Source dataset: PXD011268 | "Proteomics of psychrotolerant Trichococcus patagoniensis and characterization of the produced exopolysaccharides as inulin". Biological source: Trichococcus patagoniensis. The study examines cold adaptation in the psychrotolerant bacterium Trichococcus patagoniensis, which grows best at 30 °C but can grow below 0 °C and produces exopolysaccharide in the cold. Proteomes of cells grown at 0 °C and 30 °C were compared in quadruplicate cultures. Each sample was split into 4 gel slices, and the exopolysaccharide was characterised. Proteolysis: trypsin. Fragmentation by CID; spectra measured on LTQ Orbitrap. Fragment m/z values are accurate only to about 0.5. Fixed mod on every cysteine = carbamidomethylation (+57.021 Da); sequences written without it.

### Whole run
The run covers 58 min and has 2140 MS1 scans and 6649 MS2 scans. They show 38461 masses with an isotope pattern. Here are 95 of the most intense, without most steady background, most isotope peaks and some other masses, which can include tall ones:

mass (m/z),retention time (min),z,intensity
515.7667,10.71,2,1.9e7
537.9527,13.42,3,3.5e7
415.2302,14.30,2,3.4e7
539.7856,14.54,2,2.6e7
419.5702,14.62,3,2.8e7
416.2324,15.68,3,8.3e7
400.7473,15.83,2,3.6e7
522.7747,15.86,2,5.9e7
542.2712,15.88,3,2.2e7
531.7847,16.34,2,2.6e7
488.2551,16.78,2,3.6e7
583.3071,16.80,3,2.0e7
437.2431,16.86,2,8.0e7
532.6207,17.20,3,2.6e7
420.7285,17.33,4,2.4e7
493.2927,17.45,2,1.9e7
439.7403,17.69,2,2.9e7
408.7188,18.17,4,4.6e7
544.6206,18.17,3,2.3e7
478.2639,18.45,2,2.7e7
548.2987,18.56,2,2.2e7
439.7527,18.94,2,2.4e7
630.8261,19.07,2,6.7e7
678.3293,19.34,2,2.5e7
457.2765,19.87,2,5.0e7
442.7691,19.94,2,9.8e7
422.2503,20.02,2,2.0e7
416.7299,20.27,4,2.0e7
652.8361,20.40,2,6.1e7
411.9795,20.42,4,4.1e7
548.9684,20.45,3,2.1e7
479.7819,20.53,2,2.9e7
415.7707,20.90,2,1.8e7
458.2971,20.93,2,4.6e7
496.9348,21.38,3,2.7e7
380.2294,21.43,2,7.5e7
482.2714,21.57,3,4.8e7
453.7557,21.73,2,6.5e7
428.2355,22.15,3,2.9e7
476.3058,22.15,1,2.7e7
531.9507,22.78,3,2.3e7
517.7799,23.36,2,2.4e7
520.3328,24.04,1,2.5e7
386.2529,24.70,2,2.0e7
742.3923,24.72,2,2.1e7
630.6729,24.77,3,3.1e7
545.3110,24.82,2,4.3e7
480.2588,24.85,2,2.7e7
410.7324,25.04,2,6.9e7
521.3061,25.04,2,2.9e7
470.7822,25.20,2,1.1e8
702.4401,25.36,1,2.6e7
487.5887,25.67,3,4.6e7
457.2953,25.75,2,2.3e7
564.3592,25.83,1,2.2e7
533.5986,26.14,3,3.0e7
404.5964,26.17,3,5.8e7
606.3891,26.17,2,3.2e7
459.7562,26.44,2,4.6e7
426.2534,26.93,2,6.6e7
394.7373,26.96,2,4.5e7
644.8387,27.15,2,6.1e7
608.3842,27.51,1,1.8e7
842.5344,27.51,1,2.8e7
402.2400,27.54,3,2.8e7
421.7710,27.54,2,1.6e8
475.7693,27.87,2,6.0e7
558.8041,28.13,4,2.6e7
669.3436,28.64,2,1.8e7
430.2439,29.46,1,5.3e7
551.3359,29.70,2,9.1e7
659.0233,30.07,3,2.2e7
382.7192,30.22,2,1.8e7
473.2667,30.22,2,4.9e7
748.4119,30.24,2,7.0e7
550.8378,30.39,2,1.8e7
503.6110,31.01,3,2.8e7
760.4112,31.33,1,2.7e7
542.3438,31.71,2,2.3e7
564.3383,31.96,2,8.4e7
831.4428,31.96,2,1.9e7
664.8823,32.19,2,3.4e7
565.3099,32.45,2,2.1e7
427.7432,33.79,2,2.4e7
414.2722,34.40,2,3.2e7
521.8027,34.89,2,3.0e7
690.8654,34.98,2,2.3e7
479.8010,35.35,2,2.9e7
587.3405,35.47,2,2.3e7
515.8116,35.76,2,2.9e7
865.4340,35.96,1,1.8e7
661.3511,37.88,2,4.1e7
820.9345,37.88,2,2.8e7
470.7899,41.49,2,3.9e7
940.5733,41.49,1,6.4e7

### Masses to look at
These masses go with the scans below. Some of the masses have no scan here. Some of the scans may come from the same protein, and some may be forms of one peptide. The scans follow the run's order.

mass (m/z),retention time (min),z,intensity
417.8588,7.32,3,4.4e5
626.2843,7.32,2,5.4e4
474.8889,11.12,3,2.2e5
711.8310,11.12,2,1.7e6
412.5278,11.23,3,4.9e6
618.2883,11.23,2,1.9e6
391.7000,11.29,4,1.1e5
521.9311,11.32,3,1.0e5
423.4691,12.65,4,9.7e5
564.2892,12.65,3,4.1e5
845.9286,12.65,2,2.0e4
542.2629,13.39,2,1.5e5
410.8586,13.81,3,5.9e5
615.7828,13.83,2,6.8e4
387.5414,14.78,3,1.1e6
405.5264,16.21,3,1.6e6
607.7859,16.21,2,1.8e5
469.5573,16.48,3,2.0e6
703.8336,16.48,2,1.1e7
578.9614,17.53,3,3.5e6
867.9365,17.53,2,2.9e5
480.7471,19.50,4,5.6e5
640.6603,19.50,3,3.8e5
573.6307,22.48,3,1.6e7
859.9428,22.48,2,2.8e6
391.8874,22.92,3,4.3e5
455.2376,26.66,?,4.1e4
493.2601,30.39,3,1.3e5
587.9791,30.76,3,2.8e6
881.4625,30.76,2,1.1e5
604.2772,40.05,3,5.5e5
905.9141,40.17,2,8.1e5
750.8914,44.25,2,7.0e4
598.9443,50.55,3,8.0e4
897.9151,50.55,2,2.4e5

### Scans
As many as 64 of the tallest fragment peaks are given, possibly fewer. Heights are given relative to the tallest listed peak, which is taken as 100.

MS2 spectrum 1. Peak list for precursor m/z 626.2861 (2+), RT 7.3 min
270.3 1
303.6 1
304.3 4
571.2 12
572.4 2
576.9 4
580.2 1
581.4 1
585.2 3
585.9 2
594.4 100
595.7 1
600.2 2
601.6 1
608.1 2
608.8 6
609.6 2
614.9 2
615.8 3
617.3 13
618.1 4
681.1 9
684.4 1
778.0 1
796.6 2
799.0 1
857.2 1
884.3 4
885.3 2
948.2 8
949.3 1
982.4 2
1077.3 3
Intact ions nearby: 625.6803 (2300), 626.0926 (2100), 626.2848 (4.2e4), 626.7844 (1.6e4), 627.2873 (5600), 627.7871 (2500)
Candidate: LRGEDTM(ox)EER
Confidence: 99%
Source protein: Small ribosomal subunit protein uS7 (rpsG, A0A2T5IPA7)
Explained peaks: 304.3 y2 | 571.2 b5 | 572.4 b5 13C | 617.3 parent-H2O^2 | 681.1 y5 | 948.2 b8 | 949.3 b8 13C | 1077.3 b9

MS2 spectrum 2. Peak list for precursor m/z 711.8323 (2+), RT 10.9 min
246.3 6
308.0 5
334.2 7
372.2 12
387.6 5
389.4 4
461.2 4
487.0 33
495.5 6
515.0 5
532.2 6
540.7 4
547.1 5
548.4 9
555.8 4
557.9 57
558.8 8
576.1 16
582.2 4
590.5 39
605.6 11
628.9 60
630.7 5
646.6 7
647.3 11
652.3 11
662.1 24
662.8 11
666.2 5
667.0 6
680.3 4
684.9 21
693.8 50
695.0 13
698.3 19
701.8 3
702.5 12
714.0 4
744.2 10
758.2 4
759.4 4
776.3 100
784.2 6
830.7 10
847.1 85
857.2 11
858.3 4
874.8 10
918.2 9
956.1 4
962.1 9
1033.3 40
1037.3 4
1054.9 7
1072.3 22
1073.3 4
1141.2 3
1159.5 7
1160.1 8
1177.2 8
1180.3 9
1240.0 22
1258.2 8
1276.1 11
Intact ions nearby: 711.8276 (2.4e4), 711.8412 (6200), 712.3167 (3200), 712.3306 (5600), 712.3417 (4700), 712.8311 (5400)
Candidate: EIM(ox)DAANNSGASVK
Confidence: 99%
Source protein: Small ribosomal subunit protein uS7 (rpsG, A0A2T5IPA7)
Explained peaks: 372.2 b3-H2O | 461.2 y5 | 487.0 b4-H2O | 548.4 y6 | 557.9 b5-H2O | 558.8 b5-H2O 13C | 576.1 b5 | 590.5 y12^2 | 628.9 b6-H2O | 647.3 b6 or y13^2 | 662.1 y7 | 702.5 parent-H2O^2 | 744.2 b7-NH3 | 758.2 y8-H2O | 776.3 y8 | 847.1 y9 | 857.2 b8-H2O | 918.2 y10 | 962.1 b9 | 1033.3 y11 | 1072.3 b11-H2O | 1159.5 b12-H2O | 1160.1 b12-NH3 | 1177.2 b12 | 1180.3 y12

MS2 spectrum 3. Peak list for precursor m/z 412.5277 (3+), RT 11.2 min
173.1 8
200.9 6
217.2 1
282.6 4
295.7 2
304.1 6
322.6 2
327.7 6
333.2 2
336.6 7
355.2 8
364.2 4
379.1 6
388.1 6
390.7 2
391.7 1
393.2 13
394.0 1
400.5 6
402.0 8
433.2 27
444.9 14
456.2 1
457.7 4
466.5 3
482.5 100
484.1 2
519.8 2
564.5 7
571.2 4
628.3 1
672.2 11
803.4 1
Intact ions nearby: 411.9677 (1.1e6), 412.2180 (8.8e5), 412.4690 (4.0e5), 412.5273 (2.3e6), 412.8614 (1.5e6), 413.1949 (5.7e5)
Candidate: LRGEDTMEER
Confidence: 99%
Source protein: Small ribosomal subunit protein uS7 (rpsG, A0A2T5IPA7)
Explained peaks: 282.6 y4^2 | 304.1 y2 | 327.7 b6-H2O^2 | 336.6 b6^2 | 393.2 b7-H2O^2 | 402.0 b7^2 | 433.2 y3 | 457.7 b8-H2O^2 | 564.5 y4 | 571.2 b5 | 672.2 b6 | 803.4 b7

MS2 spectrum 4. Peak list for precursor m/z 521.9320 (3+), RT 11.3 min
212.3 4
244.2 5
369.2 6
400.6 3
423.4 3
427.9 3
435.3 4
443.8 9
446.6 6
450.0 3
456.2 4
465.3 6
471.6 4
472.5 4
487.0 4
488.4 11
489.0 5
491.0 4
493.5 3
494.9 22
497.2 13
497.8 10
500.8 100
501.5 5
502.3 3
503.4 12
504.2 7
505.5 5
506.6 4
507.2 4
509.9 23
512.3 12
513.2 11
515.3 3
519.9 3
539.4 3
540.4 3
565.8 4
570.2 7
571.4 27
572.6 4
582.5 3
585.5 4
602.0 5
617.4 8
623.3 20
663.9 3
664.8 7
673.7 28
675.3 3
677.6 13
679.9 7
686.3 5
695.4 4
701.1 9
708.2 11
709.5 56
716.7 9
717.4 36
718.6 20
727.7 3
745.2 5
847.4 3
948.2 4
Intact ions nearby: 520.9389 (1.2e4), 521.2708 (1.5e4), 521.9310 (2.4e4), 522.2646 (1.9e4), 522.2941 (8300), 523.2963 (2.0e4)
Candidate: LRGEDTM(ox)EERLAK
Confidence: 95%
Source protein: Small ribosomal subunit protein uS7 (rpsG, A0A2T5IPA7)
Explained peaks: 456.2 b4 | 488.4 y8-H2O^2 | 497.2 y8^2 | 571.4 b5 | 617.4 b10^2 | 673.7 b11^2 | 709.5 b12^2

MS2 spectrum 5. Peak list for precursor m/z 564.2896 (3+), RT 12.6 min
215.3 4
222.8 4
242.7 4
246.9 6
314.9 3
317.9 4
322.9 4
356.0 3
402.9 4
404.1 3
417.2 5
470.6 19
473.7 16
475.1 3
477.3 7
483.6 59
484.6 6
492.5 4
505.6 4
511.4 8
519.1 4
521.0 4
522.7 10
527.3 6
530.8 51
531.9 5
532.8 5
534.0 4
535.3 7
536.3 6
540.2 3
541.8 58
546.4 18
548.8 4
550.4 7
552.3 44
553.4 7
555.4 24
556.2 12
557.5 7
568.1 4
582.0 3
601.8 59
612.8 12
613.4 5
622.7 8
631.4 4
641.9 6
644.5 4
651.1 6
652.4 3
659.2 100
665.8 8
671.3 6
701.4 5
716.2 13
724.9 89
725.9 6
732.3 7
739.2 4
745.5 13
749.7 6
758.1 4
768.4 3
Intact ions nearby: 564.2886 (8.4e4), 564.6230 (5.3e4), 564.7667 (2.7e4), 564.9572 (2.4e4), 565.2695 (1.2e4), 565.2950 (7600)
Candidate: EIMDAANNSGASVKKR
Confidence: 90%
Source protein: Small ribosomal subunit protein uS7 (rpsG, A0A2T5IPA7)
Explained peaks: 215.3 a2 | 473.7 b9^2 or y9^2 | 530.8 y10^2 | 601.8 y12^2 | 631.4 b6 | 659.2 y13^2 | 716.2 y14-H2O^2 | 724.9 y14^2 | 745.5 b7 or y7

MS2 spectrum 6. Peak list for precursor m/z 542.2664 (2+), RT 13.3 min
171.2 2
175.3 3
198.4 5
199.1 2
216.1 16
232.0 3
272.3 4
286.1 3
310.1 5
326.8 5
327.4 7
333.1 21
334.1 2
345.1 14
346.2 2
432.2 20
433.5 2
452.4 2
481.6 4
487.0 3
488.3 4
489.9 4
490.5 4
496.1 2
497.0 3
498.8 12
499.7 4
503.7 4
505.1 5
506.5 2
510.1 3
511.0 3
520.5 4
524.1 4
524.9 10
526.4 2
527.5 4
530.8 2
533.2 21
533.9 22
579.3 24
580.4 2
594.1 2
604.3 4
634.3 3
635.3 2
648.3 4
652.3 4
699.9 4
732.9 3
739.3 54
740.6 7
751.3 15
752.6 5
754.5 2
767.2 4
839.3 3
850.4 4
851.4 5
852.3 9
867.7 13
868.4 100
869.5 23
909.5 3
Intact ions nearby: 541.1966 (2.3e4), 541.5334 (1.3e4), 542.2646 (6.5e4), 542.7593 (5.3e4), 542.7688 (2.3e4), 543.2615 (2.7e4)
Candidate: SKECFVTGR
Confidence: 99%
Source protein: Large ribosomal subunit protein bL28 (rpmB, A0A2T5IAH3)
Explained peaks: 216.1 b2 | 333.1 y3 | 345.1 b3 | 432.2 y4 | 498.8 y8^2 | 533.2 parent-H2O^2 | 579.3 y5 | 580.4 y5 13C | 634.3 b5-H2O | 652.3 b5 | 739.3 y6 | 751.3 b6 | 850.4 y7-H2O | 852.3 b7 | 868.4 y7 | 869.5 y7 13C | 909.5 b8

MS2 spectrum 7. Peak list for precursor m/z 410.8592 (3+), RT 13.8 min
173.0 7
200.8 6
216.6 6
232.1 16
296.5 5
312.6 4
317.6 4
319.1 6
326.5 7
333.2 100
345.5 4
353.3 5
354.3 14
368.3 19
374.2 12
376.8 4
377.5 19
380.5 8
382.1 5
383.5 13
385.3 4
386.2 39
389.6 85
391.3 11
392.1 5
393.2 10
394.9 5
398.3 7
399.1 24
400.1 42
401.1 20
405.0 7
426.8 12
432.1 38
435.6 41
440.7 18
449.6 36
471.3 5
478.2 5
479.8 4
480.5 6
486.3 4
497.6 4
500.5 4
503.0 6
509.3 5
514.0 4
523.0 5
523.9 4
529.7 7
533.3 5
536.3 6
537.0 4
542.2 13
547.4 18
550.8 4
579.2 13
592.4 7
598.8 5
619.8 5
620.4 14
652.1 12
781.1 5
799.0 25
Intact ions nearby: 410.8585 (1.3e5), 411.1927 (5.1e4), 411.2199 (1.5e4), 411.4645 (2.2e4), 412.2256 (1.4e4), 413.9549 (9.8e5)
Relative to scan 6, this peptide measures about 147.04 Da heavier. Shared peaks include scan 6's y3, y4 and y5. Shifted by that mass: that scan's b5 to 799.0 (b6 here).
Candidate: M(ox)SKECFVTGR
Confidence: 99%
Source protein: Large ribosomal subunit protein bL28 (rpmB, A0A2T5IAH3)
Explained peaks: 232.1 y2 | 333.2 y3 | 391.3 b6-H2O^2 | 400.1 b6^2 | 432.1 y4 | 440.7 b7-H2O^2 | 449.6 b7^2 | 542.2 y9^2 | 579.2 y5 | 652.1 b5 | 799.0 b6

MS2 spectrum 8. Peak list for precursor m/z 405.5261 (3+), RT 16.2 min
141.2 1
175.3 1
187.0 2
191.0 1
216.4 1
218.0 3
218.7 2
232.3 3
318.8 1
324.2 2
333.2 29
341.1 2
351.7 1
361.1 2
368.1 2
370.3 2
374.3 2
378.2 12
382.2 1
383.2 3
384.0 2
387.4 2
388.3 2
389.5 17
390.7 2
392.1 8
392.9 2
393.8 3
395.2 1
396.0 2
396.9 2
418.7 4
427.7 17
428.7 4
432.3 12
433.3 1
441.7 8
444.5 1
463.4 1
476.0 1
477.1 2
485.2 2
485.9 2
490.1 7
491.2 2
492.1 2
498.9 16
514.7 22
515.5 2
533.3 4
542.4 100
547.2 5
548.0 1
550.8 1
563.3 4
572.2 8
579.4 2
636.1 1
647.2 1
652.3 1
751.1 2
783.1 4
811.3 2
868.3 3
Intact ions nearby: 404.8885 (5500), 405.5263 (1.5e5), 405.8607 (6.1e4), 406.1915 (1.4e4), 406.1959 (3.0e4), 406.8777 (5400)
Relative to scan 7, the neutral mass is about 16.00 Da lighter. Recurring here: that scan's y2, y3, y4 and y9^2. Moved by the same mass, divided by the ion's charge: that scan's b6^2 to 392.1, b7^2 to 441.7.
Candidate: MSKECFVTGR
Confidence: 99%
Source protein: Large ribosomal subunit protein bL28 (rpmB, A0A2T5IAH3)
Explained peaks: 232.3 y2 | 333.2 y3 | 383.2 b6-H2O^2 | 392.1 b6^2 | 432.3 y4 | 433.3 y4 13C | 441.7 b7^2 | 498.9 y8^2 | 533.3 y9-H2O^2 | 542.4 y9^2 | 868.3 y7

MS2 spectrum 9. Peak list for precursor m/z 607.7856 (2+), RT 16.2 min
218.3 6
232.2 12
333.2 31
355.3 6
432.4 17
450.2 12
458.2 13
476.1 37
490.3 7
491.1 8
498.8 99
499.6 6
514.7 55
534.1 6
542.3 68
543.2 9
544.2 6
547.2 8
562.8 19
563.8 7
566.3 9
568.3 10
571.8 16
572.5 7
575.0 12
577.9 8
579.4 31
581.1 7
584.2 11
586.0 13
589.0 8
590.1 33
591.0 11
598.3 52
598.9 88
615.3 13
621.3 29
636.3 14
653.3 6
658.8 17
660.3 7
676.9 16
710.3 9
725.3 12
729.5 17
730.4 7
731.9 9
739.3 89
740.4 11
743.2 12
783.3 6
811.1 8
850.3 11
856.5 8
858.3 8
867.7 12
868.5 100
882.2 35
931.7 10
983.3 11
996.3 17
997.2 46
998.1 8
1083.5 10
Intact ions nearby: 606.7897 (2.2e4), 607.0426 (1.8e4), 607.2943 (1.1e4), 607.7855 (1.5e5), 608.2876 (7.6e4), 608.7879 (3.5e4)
The same neutral mass as scan 8, in a different charge state and at about the same time. Shared peaks include that scan's y2, y3, y4, y7, y8^2 and y9^2.
Candidate: MSKECFVTGR
Confidence: 99%
Source protein: Large ribosomal subunit protein bL28 (rpmB, A0A2T5IAH3)
Explained peaks: 232.2 y2 | 333.2 y3 | 432.4 y4 | 458.2 b4-H2O | 476.1 b4 | 498.8 y8^2 | 542.3 y9^2 | 579.4 y5 | 598.9 parent-H2O^2 | 636.3 b5 | 739.3 y6 | 740.4 y6 13C | 783.3 b6 | 850.3 y7-H2O | 868.5 y7 | 882.2 b7 | 983.3 b8 | 996.3 y8 | 1083.5 y9

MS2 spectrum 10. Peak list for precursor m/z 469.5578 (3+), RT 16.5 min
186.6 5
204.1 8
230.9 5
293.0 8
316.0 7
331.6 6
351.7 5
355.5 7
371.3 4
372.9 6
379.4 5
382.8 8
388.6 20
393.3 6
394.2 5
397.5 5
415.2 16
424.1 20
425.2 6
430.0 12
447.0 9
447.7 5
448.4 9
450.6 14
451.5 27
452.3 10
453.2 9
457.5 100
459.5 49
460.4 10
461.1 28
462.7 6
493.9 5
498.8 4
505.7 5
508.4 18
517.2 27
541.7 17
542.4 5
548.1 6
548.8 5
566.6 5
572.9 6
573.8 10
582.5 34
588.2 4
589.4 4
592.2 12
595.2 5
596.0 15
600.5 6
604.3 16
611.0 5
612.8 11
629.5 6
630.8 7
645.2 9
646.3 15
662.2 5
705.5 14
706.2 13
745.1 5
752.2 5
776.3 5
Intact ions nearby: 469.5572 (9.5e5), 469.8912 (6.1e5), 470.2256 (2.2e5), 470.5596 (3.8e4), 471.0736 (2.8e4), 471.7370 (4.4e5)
Against scan 2, the neutral mass is about 16.00 Da lighter. Recurring here: that scan's y5, y7 and y8. Shifted by that mass, divided by the ion's charge: that scan's y12^2 to 582.5.
Candidate: EIMDAANNSGASVK
Confidence: 99%
Source protein: Small ribosomal subunit protein uS7 (rpsG, A0A2T5IPA7)
Explained peaks: 388.6 y8^2 | 424.1 y9^2 | 459.5 y10^2 | 461.1 y5 | 508.4 y11-H2O^2 | 517.2 y11^2 | 582.5 y12^2 | 662.2 y7 | 776.3 y8

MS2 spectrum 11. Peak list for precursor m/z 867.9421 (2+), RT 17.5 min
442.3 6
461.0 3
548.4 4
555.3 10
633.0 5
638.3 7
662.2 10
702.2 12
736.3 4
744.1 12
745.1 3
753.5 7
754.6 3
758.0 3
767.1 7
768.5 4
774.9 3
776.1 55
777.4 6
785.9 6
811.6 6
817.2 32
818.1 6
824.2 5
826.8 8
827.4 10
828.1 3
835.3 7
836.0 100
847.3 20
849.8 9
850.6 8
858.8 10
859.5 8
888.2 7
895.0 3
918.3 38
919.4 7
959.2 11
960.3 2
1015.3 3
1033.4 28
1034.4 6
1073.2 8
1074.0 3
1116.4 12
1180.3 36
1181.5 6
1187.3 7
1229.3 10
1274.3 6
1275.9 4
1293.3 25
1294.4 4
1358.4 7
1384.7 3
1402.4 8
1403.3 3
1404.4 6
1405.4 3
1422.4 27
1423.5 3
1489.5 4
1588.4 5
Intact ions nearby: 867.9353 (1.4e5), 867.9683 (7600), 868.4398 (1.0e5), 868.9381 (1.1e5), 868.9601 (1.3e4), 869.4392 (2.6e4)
Compared with scan 2, the neutral mass is about 312.22 Da heavier. Shared peaks include scan 2's y5, y7, y8, y9, y10, y11 and y12. Shifted by that mass: scan 2's b5 to 888.2 (b8 here), b9 to 1274.3 (b12 here), b12 to 1489.5 (b15 here).
Candidate: LAKEIM(ox)DAANNSGASVK
Confidence: 99%
Source protein: Small ribosomal subunit protein uS7 (rpsG, A0A2T5IPA7)
Explained peaks: 461.0 y5 | 555.3 b5 | 662.2 y7 | 702.2 b6 | 758.0 y8-H2O | 776.1 y8 | 817.2 b7 | 818.1 b7 13C | 847.3 y9 | 858.8 parent-H2O^2 | 888.2 b8 | 918.3 y10 | 919.4 y10 13C | 959.2 b9 | 960.3 b9 13C | 1015.3 y11-H2O | 1033.4 y11 | 1034.4 y11 13C | 1073.2 b10 | 1180.3 y12 | 1181.5 y12 13C | 1187.3 b11 | 1274.3 b12 | 1293.3 y13 | 1294.4 y13 13C | 1402.4 b14 | 1403.3 b14 13C | 1404.4 y14-H2O | 1422.4 y14 | 1423.5 y14 13C | 1489.5 b15 | 1588.4 b16

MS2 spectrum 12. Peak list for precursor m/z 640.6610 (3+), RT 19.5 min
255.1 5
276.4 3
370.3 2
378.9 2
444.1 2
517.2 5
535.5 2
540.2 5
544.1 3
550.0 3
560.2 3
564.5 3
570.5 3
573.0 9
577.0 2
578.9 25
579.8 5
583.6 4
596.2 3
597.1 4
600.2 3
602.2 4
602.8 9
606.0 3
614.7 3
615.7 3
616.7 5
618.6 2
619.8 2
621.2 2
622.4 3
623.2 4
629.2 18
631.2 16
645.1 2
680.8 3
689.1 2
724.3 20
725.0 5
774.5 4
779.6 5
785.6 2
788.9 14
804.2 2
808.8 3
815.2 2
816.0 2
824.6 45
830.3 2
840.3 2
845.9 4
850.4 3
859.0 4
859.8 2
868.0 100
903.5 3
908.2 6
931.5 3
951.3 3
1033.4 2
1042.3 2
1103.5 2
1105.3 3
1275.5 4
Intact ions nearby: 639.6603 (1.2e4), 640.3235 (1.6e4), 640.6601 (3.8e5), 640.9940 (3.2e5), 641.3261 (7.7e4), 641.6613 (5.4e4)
Candidate: NASAESEKSEIEKLQTR
Confidence: 99%
Source protein: Uncharacterized protein (C8U37_101248, A0A2T5IRF7)
Explained peaks: 255.1 b3-H2O | 560.2 b6 | 578.9 y15^3 | 602.8 y16^3 | 629.2 b12-H2O^2 | 680.8 y11^2 | 724.3 y12^2 | 774.5 y6 | 788.9 y13^2 | 824.6 y14^2 | 868.0 y15^2 | 903.5 y16^2 | 1033.4 b10 | 1275.5 b12

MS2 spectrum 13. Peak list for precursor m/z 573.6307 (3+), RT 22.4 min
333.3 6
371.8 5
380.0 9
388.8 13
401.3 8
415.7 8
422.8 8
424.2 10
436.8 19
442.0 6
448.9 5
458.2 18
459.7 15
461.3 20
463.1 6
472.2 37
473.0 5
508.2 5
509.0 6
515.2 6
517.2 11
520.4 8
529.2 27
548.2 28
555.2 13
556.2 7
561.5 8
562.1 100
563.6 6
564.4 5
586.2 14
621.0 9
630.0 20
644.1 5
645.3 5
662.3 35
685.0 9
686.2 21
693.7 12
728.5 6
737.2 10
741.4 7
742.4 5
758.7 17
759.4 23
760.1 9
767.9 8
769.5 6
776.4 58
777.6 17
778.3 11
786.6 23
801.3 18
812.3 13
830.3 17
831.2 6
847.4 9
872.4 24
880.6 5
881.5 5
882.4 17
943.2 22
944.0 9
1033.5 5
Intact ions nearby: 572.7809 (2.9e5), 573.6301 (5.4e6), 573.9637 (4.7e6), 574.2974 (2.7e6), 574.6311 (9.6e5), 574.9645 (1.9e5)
Against scan 11, this peptide measures about 16.00 Da lighter. The peaks in common include that scan's b5, y5, y7, y8, y9 and y11. Shifted by that mass: that scan's b6 to 686.2, b7 to 801.3, b8 to 872.4, b9 to 943.2.
Candidate: LAKEIMDAANNSGASVK
Confidence: 99%
Source protein: Small ribosomal subunit protein uS7 (rpsG, A0A2T5IPA7)
Explained peaks: 388.8 y8^2 | 401.3 b7^2 | 424.2 y9^2 or b4-H2O | 436.8 b8^2 | 459.7 y10^2 | 461.3 y5 | 472.2 b9^2 | 517.2 y11^2 | 529.2 b10^2 | 548.2 y6 | 555.2 b5 | 586.2 b11^2 | 630.0 b12^2 | 645.3 y7-NH3 | 662.3 y7 | 686.2 b6 | 693.7 b14^2 | 737.2 b15^2 | 767.9 y15^2 | 776.4 y8 | 801.3 b7 | 847.4 y9 | 872.4 b8 | 943.2 b9 | 1033.5 y11

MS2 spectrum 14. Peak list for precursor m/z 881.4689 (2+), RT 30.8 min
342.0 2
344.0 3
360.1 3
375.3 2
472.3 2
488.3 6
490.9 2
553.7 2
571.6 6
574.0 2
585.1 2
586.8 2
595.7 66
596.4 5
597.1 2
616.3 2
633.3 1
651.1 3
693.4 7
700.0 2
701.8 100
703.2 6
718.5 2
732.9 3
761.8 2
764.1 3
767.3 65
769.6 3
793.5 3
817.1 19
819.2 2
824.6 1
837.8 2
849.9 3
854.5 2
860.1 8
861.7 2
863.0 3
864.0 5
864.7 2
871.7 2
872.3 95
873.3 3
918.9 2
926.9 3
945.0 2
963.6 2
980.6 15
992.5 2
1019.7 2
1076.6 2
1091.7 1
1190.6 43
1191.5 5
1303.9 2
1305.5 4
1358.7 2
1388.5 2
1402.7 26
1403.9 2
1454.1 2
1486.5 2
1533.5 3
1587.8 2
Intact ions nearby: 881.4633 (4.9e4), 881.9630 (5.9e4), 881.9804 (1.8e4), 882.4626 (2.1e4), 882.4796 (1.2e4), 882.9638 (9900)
Candidate: EVMPDPIYNSKLVTR
Confidence: 99%
Source protein: Small ribosomal subunit protein uS7 (rpsG, A0A2T5IPA7)
Explained peaks: 342.0 b3-H2O | 360.1 b3 | 375.3 y3 | 488.3 y4 | 595.7 y10^2 | 616.3 y5 | 651.1 b6-H2O | 701.8 y12^2 | 703.2 y6 | 764.1 b7-H2O | 767.3 y13^2 | 817.1 y14^2 or y7 | 872.3 parent-H2O^2 | 980.6 y8 | 1076.6 y9-NH3 | 1190.6 y10 | 1191.5 y10 13C | 1402.7 y12 | 1587.8 b14

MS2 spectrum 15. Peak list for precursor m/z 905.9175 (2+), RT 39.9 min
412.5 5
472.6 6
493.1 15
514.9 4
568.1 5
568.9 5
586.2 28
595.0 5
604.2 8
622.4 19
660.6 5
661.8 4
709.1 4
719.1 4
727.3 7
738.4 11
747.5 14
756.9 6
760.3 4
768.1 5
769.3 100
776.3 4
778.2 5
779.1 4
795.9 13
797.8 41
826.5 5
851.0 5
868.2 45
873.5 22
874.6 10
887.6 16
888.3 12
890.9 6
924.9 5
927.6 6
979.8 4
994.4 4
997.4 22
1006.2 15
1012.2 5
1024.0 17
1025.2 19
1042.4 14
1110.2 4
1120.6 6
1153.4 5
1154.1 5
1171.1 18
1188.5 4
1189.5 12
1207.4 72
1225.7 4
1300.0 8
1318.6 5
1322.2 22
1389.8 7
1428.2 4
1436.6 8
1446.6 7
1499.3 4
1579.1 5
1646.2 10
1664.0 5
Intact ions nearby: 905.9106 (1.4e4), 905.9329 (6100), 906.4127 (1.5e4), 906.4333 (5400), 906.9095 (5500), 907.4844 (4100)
Candidate: ESTGNDPLEVFEQAM(ox)K
Confidence: 99%
Source protein: Small ribosomal subunit protein uS7 (rpsG, A0A2T5IPA7)
Explained peaks: 493.1 y4 | 586.2 b6-H2O | 604.2 b6 | 622.4 y5 | 738.4 y13-H2O^2 | 747.5 y13^2 | 769.3 y6 | 797.8 y14^2 | 868.2 y7 | 997.4 y8 | 1042.4 b10 | 1189.5 b11 | 1207.4 y10 | 1318.6 b12 | 1436.6 y12 | 1446.6 b13

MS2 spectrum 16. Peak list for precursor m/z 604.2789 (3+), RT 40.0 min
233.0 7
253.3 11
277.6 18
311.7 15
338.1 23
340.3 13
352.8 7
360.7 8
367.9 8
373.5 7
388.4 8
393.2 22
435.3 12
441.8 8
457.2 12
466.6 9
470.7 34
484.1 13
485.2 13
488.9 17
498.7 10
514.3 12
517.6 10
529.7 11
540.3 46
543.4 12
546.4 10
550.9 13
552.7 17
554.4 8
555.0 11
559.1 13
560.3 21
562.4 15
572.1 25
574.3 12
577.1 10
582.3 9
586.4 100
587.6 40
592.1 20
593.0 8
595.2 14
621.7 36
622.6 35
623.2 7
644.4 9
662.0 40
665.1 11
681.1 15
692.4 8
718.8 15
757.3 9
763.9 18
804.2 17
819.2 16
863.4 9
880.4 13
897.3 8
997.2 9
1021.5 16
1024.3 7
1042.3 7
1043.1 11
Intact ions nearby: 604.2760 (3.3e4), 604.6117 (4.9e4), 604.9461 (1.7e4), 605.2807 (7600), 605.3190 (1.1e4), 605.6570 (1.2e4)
Candidate: ESTGNDPLEVFEQAM(ox)K
Confidence: 85%
Competing matches: something unlisted - 15%
Source protein: Small ribosomal subunit protein uS7 (rpsG, A0A2T5IPA7)
Explained peaks: 311.7 y5^2 | 586.4 b11-H2O^2 | 595.2 b11^2 or y10-H2O^2 | 662.0 y11^2 | 718.8 y12^2 | 1042.3 b10

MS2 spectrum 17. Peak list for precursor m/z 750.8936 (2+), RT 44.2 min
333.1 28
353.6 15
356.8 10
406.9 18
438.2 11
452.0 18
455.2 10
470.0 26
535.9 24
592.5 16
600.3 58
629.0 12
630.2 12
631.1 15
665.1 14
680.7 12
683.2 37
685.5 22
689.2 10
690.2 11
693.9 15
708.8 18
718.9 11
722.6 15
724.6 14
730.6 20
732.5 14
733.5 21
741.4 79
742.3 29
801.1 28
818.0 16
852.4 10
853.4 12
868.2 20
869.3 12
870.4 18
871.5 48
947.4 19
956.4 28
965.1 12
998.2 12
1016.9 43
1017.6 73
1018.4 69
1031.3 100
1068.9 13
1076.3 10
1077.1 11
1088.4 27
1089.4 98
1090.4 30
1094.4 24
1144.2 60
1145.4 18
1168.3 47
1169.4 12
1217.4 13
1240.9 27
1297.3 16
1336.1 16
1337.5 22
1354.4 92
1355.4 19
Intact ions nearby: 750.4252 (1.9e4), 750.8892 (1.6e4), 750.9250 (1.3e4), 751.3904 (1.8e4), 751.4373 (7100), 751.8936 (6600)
Candidate: AATILYNAFEM(ox)IK
Confidence: 99%
Source protein: Small ribosomal subunit protein uS7 (rpsG, A0A2T5IPA7)
Explained peaks: 356.8 b4 | 406.9 y3 | 452.0 b5-H2O | 470.0 b5 | 535.9 y4 | 665.1 y5-H2O | 683.2 y5 | 741.4 parent-H2O^2 | 818.0 b8 | 868.2 y7 | 869.3 y7 13C | 965.1 b9 | 1031.3 y8 | 1076.3 b10-H2O | 1094.4 b10 | 1144.2 y9 | 1354.4 b12 | 1355.4 b12 13C

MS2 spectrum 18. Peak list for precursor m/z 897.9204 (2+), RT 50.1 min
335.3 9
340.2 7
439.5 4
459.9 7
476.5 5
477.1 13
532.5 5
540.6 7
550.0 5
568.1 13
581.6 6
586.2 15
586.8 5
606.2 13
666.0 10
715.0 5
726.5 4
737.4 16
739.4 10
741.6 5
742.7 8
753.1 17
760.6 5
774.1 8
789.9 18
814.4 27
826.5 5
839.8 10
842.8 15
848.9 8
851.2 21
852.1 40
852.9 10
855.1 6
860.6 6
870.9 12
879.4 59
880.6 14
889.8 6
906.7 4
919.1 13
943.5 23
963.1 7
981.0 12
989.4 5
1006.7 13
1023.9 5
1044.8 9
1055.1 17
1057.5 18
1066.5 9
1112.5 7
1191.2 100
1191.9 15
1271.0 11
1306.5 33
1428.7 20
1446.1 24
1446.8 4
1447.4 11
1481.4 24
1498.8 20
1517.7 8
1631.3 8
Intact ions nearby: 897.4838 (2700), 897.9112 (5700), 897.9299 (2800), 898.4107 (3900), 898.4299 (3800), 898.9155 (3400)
Compared with scan 15, this peptide measures about 15.99 Da lighter. Shared peaks include that scan's b13. Shifted by that mass: scan 15's y4 to 477.1, y5 to 606.2, y6 to 753.1, y7 to 852.1, y10 to 1191.2.
Candidate: ESTGNDPLEVFEQAMK
Confidence: 99%
Source protein: Small ribosomal subunit protein uS7 (rpsG, A0A2T5IPA7)
Explained peaks: 477.1 y4 | 586.2 b6-H2O | 606.2 y5 | 739.4 y13^2 | 753.1 y6 | 789.9 y14^2 | 814.4 b8 | 852.1 y7 | 943.5 b9 | 1191.2 y10 | 1306.5 y11 | 1428.7 b13-H2O | 1446.8 b13 | 1517.7 b14

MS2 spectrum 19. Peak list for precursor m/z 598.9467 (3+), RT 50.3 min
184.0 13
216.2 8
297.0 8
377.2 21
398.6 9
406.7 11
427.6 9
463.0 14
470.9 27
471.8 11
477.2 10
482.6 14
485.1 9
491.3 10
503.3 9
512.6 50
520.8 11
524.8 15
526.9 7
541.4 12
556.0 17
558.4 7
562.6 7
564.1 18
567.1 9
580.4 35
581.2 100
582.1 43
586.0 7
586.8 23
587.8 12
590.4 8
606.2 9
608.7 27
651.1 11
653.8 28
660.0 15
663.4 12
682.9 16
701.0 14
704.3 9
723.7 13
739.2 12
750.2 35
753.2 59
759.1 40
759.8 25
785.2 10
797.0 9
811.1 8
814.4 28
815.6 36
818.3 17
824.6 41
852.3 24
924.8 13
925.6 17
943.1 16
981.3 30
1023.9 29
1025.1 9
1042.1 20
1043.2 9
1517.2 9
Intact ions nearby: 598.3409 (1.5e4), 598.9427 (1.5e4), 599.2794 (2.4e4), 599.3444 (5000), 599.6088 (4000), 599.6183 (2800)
The same neutral mass as scan 18, at another charge and at about the same time. Recurring here: scan 18's b8, b9, y4, y5, y6, y7 and y13^2.
Candidate: ESTGNDPLEVFEQAMK
Confidence: 99%
Source protein: Small ribosomal subunit protein uS7 (rpsG, A0A2T5IPA7)
Explained peaks: 377.2 y6^2 | 398.6 b8-H2O^2 | 477.2 y4 | 491.3 y8^2 | 512.6 b10-H2O^2 | 606.2 y5 | 653.8 y11^2 | 660.0 b12^2 | 701.0 b7 | 723.7 b13^2 | 739.2 y13^2 | 750.2 b14-H2O^2 | 753.2 y6 | 759.1 b14^2 | 814.4 b8 | 815.6 b15-H2O^2 | 824.6 b15^2 | 852.3 y7 | 943.1 b9 | 981.3 y8

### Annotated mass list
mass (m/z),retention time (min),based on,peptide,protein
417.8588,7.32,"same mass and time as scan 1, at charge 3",LRGEDTM(ox)EER,rpsG
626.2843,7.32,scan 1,LRGEDTM(ox)EER,rpsG
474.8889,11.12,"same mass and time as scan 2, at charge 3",EIM(ox)DAANNSGASVK,rpsG
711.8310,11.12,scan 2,EIM(ox)DAANNSGASVK,rpsG
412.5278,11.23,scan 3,LRGEDTMEER,rpsG
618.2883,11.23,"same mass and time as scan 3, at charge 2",LRGEDTMEER,rpsG
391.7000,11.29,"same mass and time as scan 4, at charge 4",LRGEDTM(ox)EERLAK,rpsG
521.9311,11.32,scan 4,LRGEDTM(ox)EERLAK,rpsG
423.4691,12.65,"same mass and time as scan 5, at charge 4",EIMDAANNSGASVKKR,rpsG
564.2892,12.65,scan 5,EIMDAANNSGASVKKR,rpsG
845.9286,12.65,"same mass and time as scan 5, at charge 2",EIMDAANNSGASVKKR,rpsG
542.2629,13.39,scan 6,SKECFVTGR,rpmB
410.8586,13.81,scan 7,M(ox)SKECFVTGR,rpmB
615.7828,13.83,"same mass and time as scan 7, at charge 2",M(ox)SKECFVTGR,rpmB
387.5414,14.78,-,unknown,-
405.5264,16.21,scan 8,MSKECFVTGR,rpmB
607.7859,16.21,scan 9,MSKECFVTGR,rpmB
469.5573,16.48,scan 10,EIMDAANNSGASVK,rpsG
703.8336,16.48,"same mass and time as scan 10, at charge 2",EIMDAANNSGASVK,rpsG
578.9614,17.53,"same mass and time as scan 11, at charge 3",LAKEIM(ox)DAANNSGASVK,rpsG
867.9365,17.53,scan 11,LAKEIM(ox)DAANNSGASVK,rpsG
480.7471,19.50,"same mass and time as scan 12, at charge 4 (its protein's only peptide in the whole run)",NASAESEKSEIEKLQTR,Uncharacterized protein (A0A2T5IRF7) (rests on one peptide)
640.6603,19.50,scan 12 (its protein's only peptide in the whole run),NASAESEKSEIEKLQTR,Uncharacterized protein (A0A2T5IRF7) (rests on one peptide)
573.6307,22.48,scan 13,LAKEIMDAANNSGASVK,rpsG
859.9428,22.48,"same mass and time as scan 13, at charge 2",LAKEIMDAANNSGASVK,rpsG
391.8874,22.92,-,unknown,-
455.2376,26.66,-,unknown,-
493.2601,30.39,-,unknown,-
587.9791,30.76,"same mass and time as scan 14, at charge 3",EVMPDPIYNSKLVTR,rpsG
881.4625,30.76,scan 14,EVMPDPIYNSKLVTR,rpsG
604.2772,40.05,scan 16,ESTGNDPLEVFEQAM(ox)K,rpsG
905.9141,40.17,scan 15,ESTGNDPLEVFEQAM(ox)K,rpsG
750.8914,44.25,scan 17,AATILYNAFEM(ox)IK,rpsG
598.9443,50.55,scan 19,ESTGNDPLEVFEQAMK,rpsG
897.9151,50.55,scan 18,ESTGNDPLEVFEQAMK,rpsG

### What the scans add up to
- Scans 1, 2, 3, 4, 5, 10, 11, 13, 14, 15, 16, 17, 18 and 19: 8 peptides of Small ribosomal subunit protein uS7 (rpsG, A0A2T5IPA7). These scans cover residues 11-25, 39-67 and 110-138 of its 156 residues.
- Scans 6, 7, 8 and 9: 2 peptides of Large ribosomal subunit protein bL28 (rpmB, A0A2T5IAH3). These scans cover residues 1-10 of its 62 residues.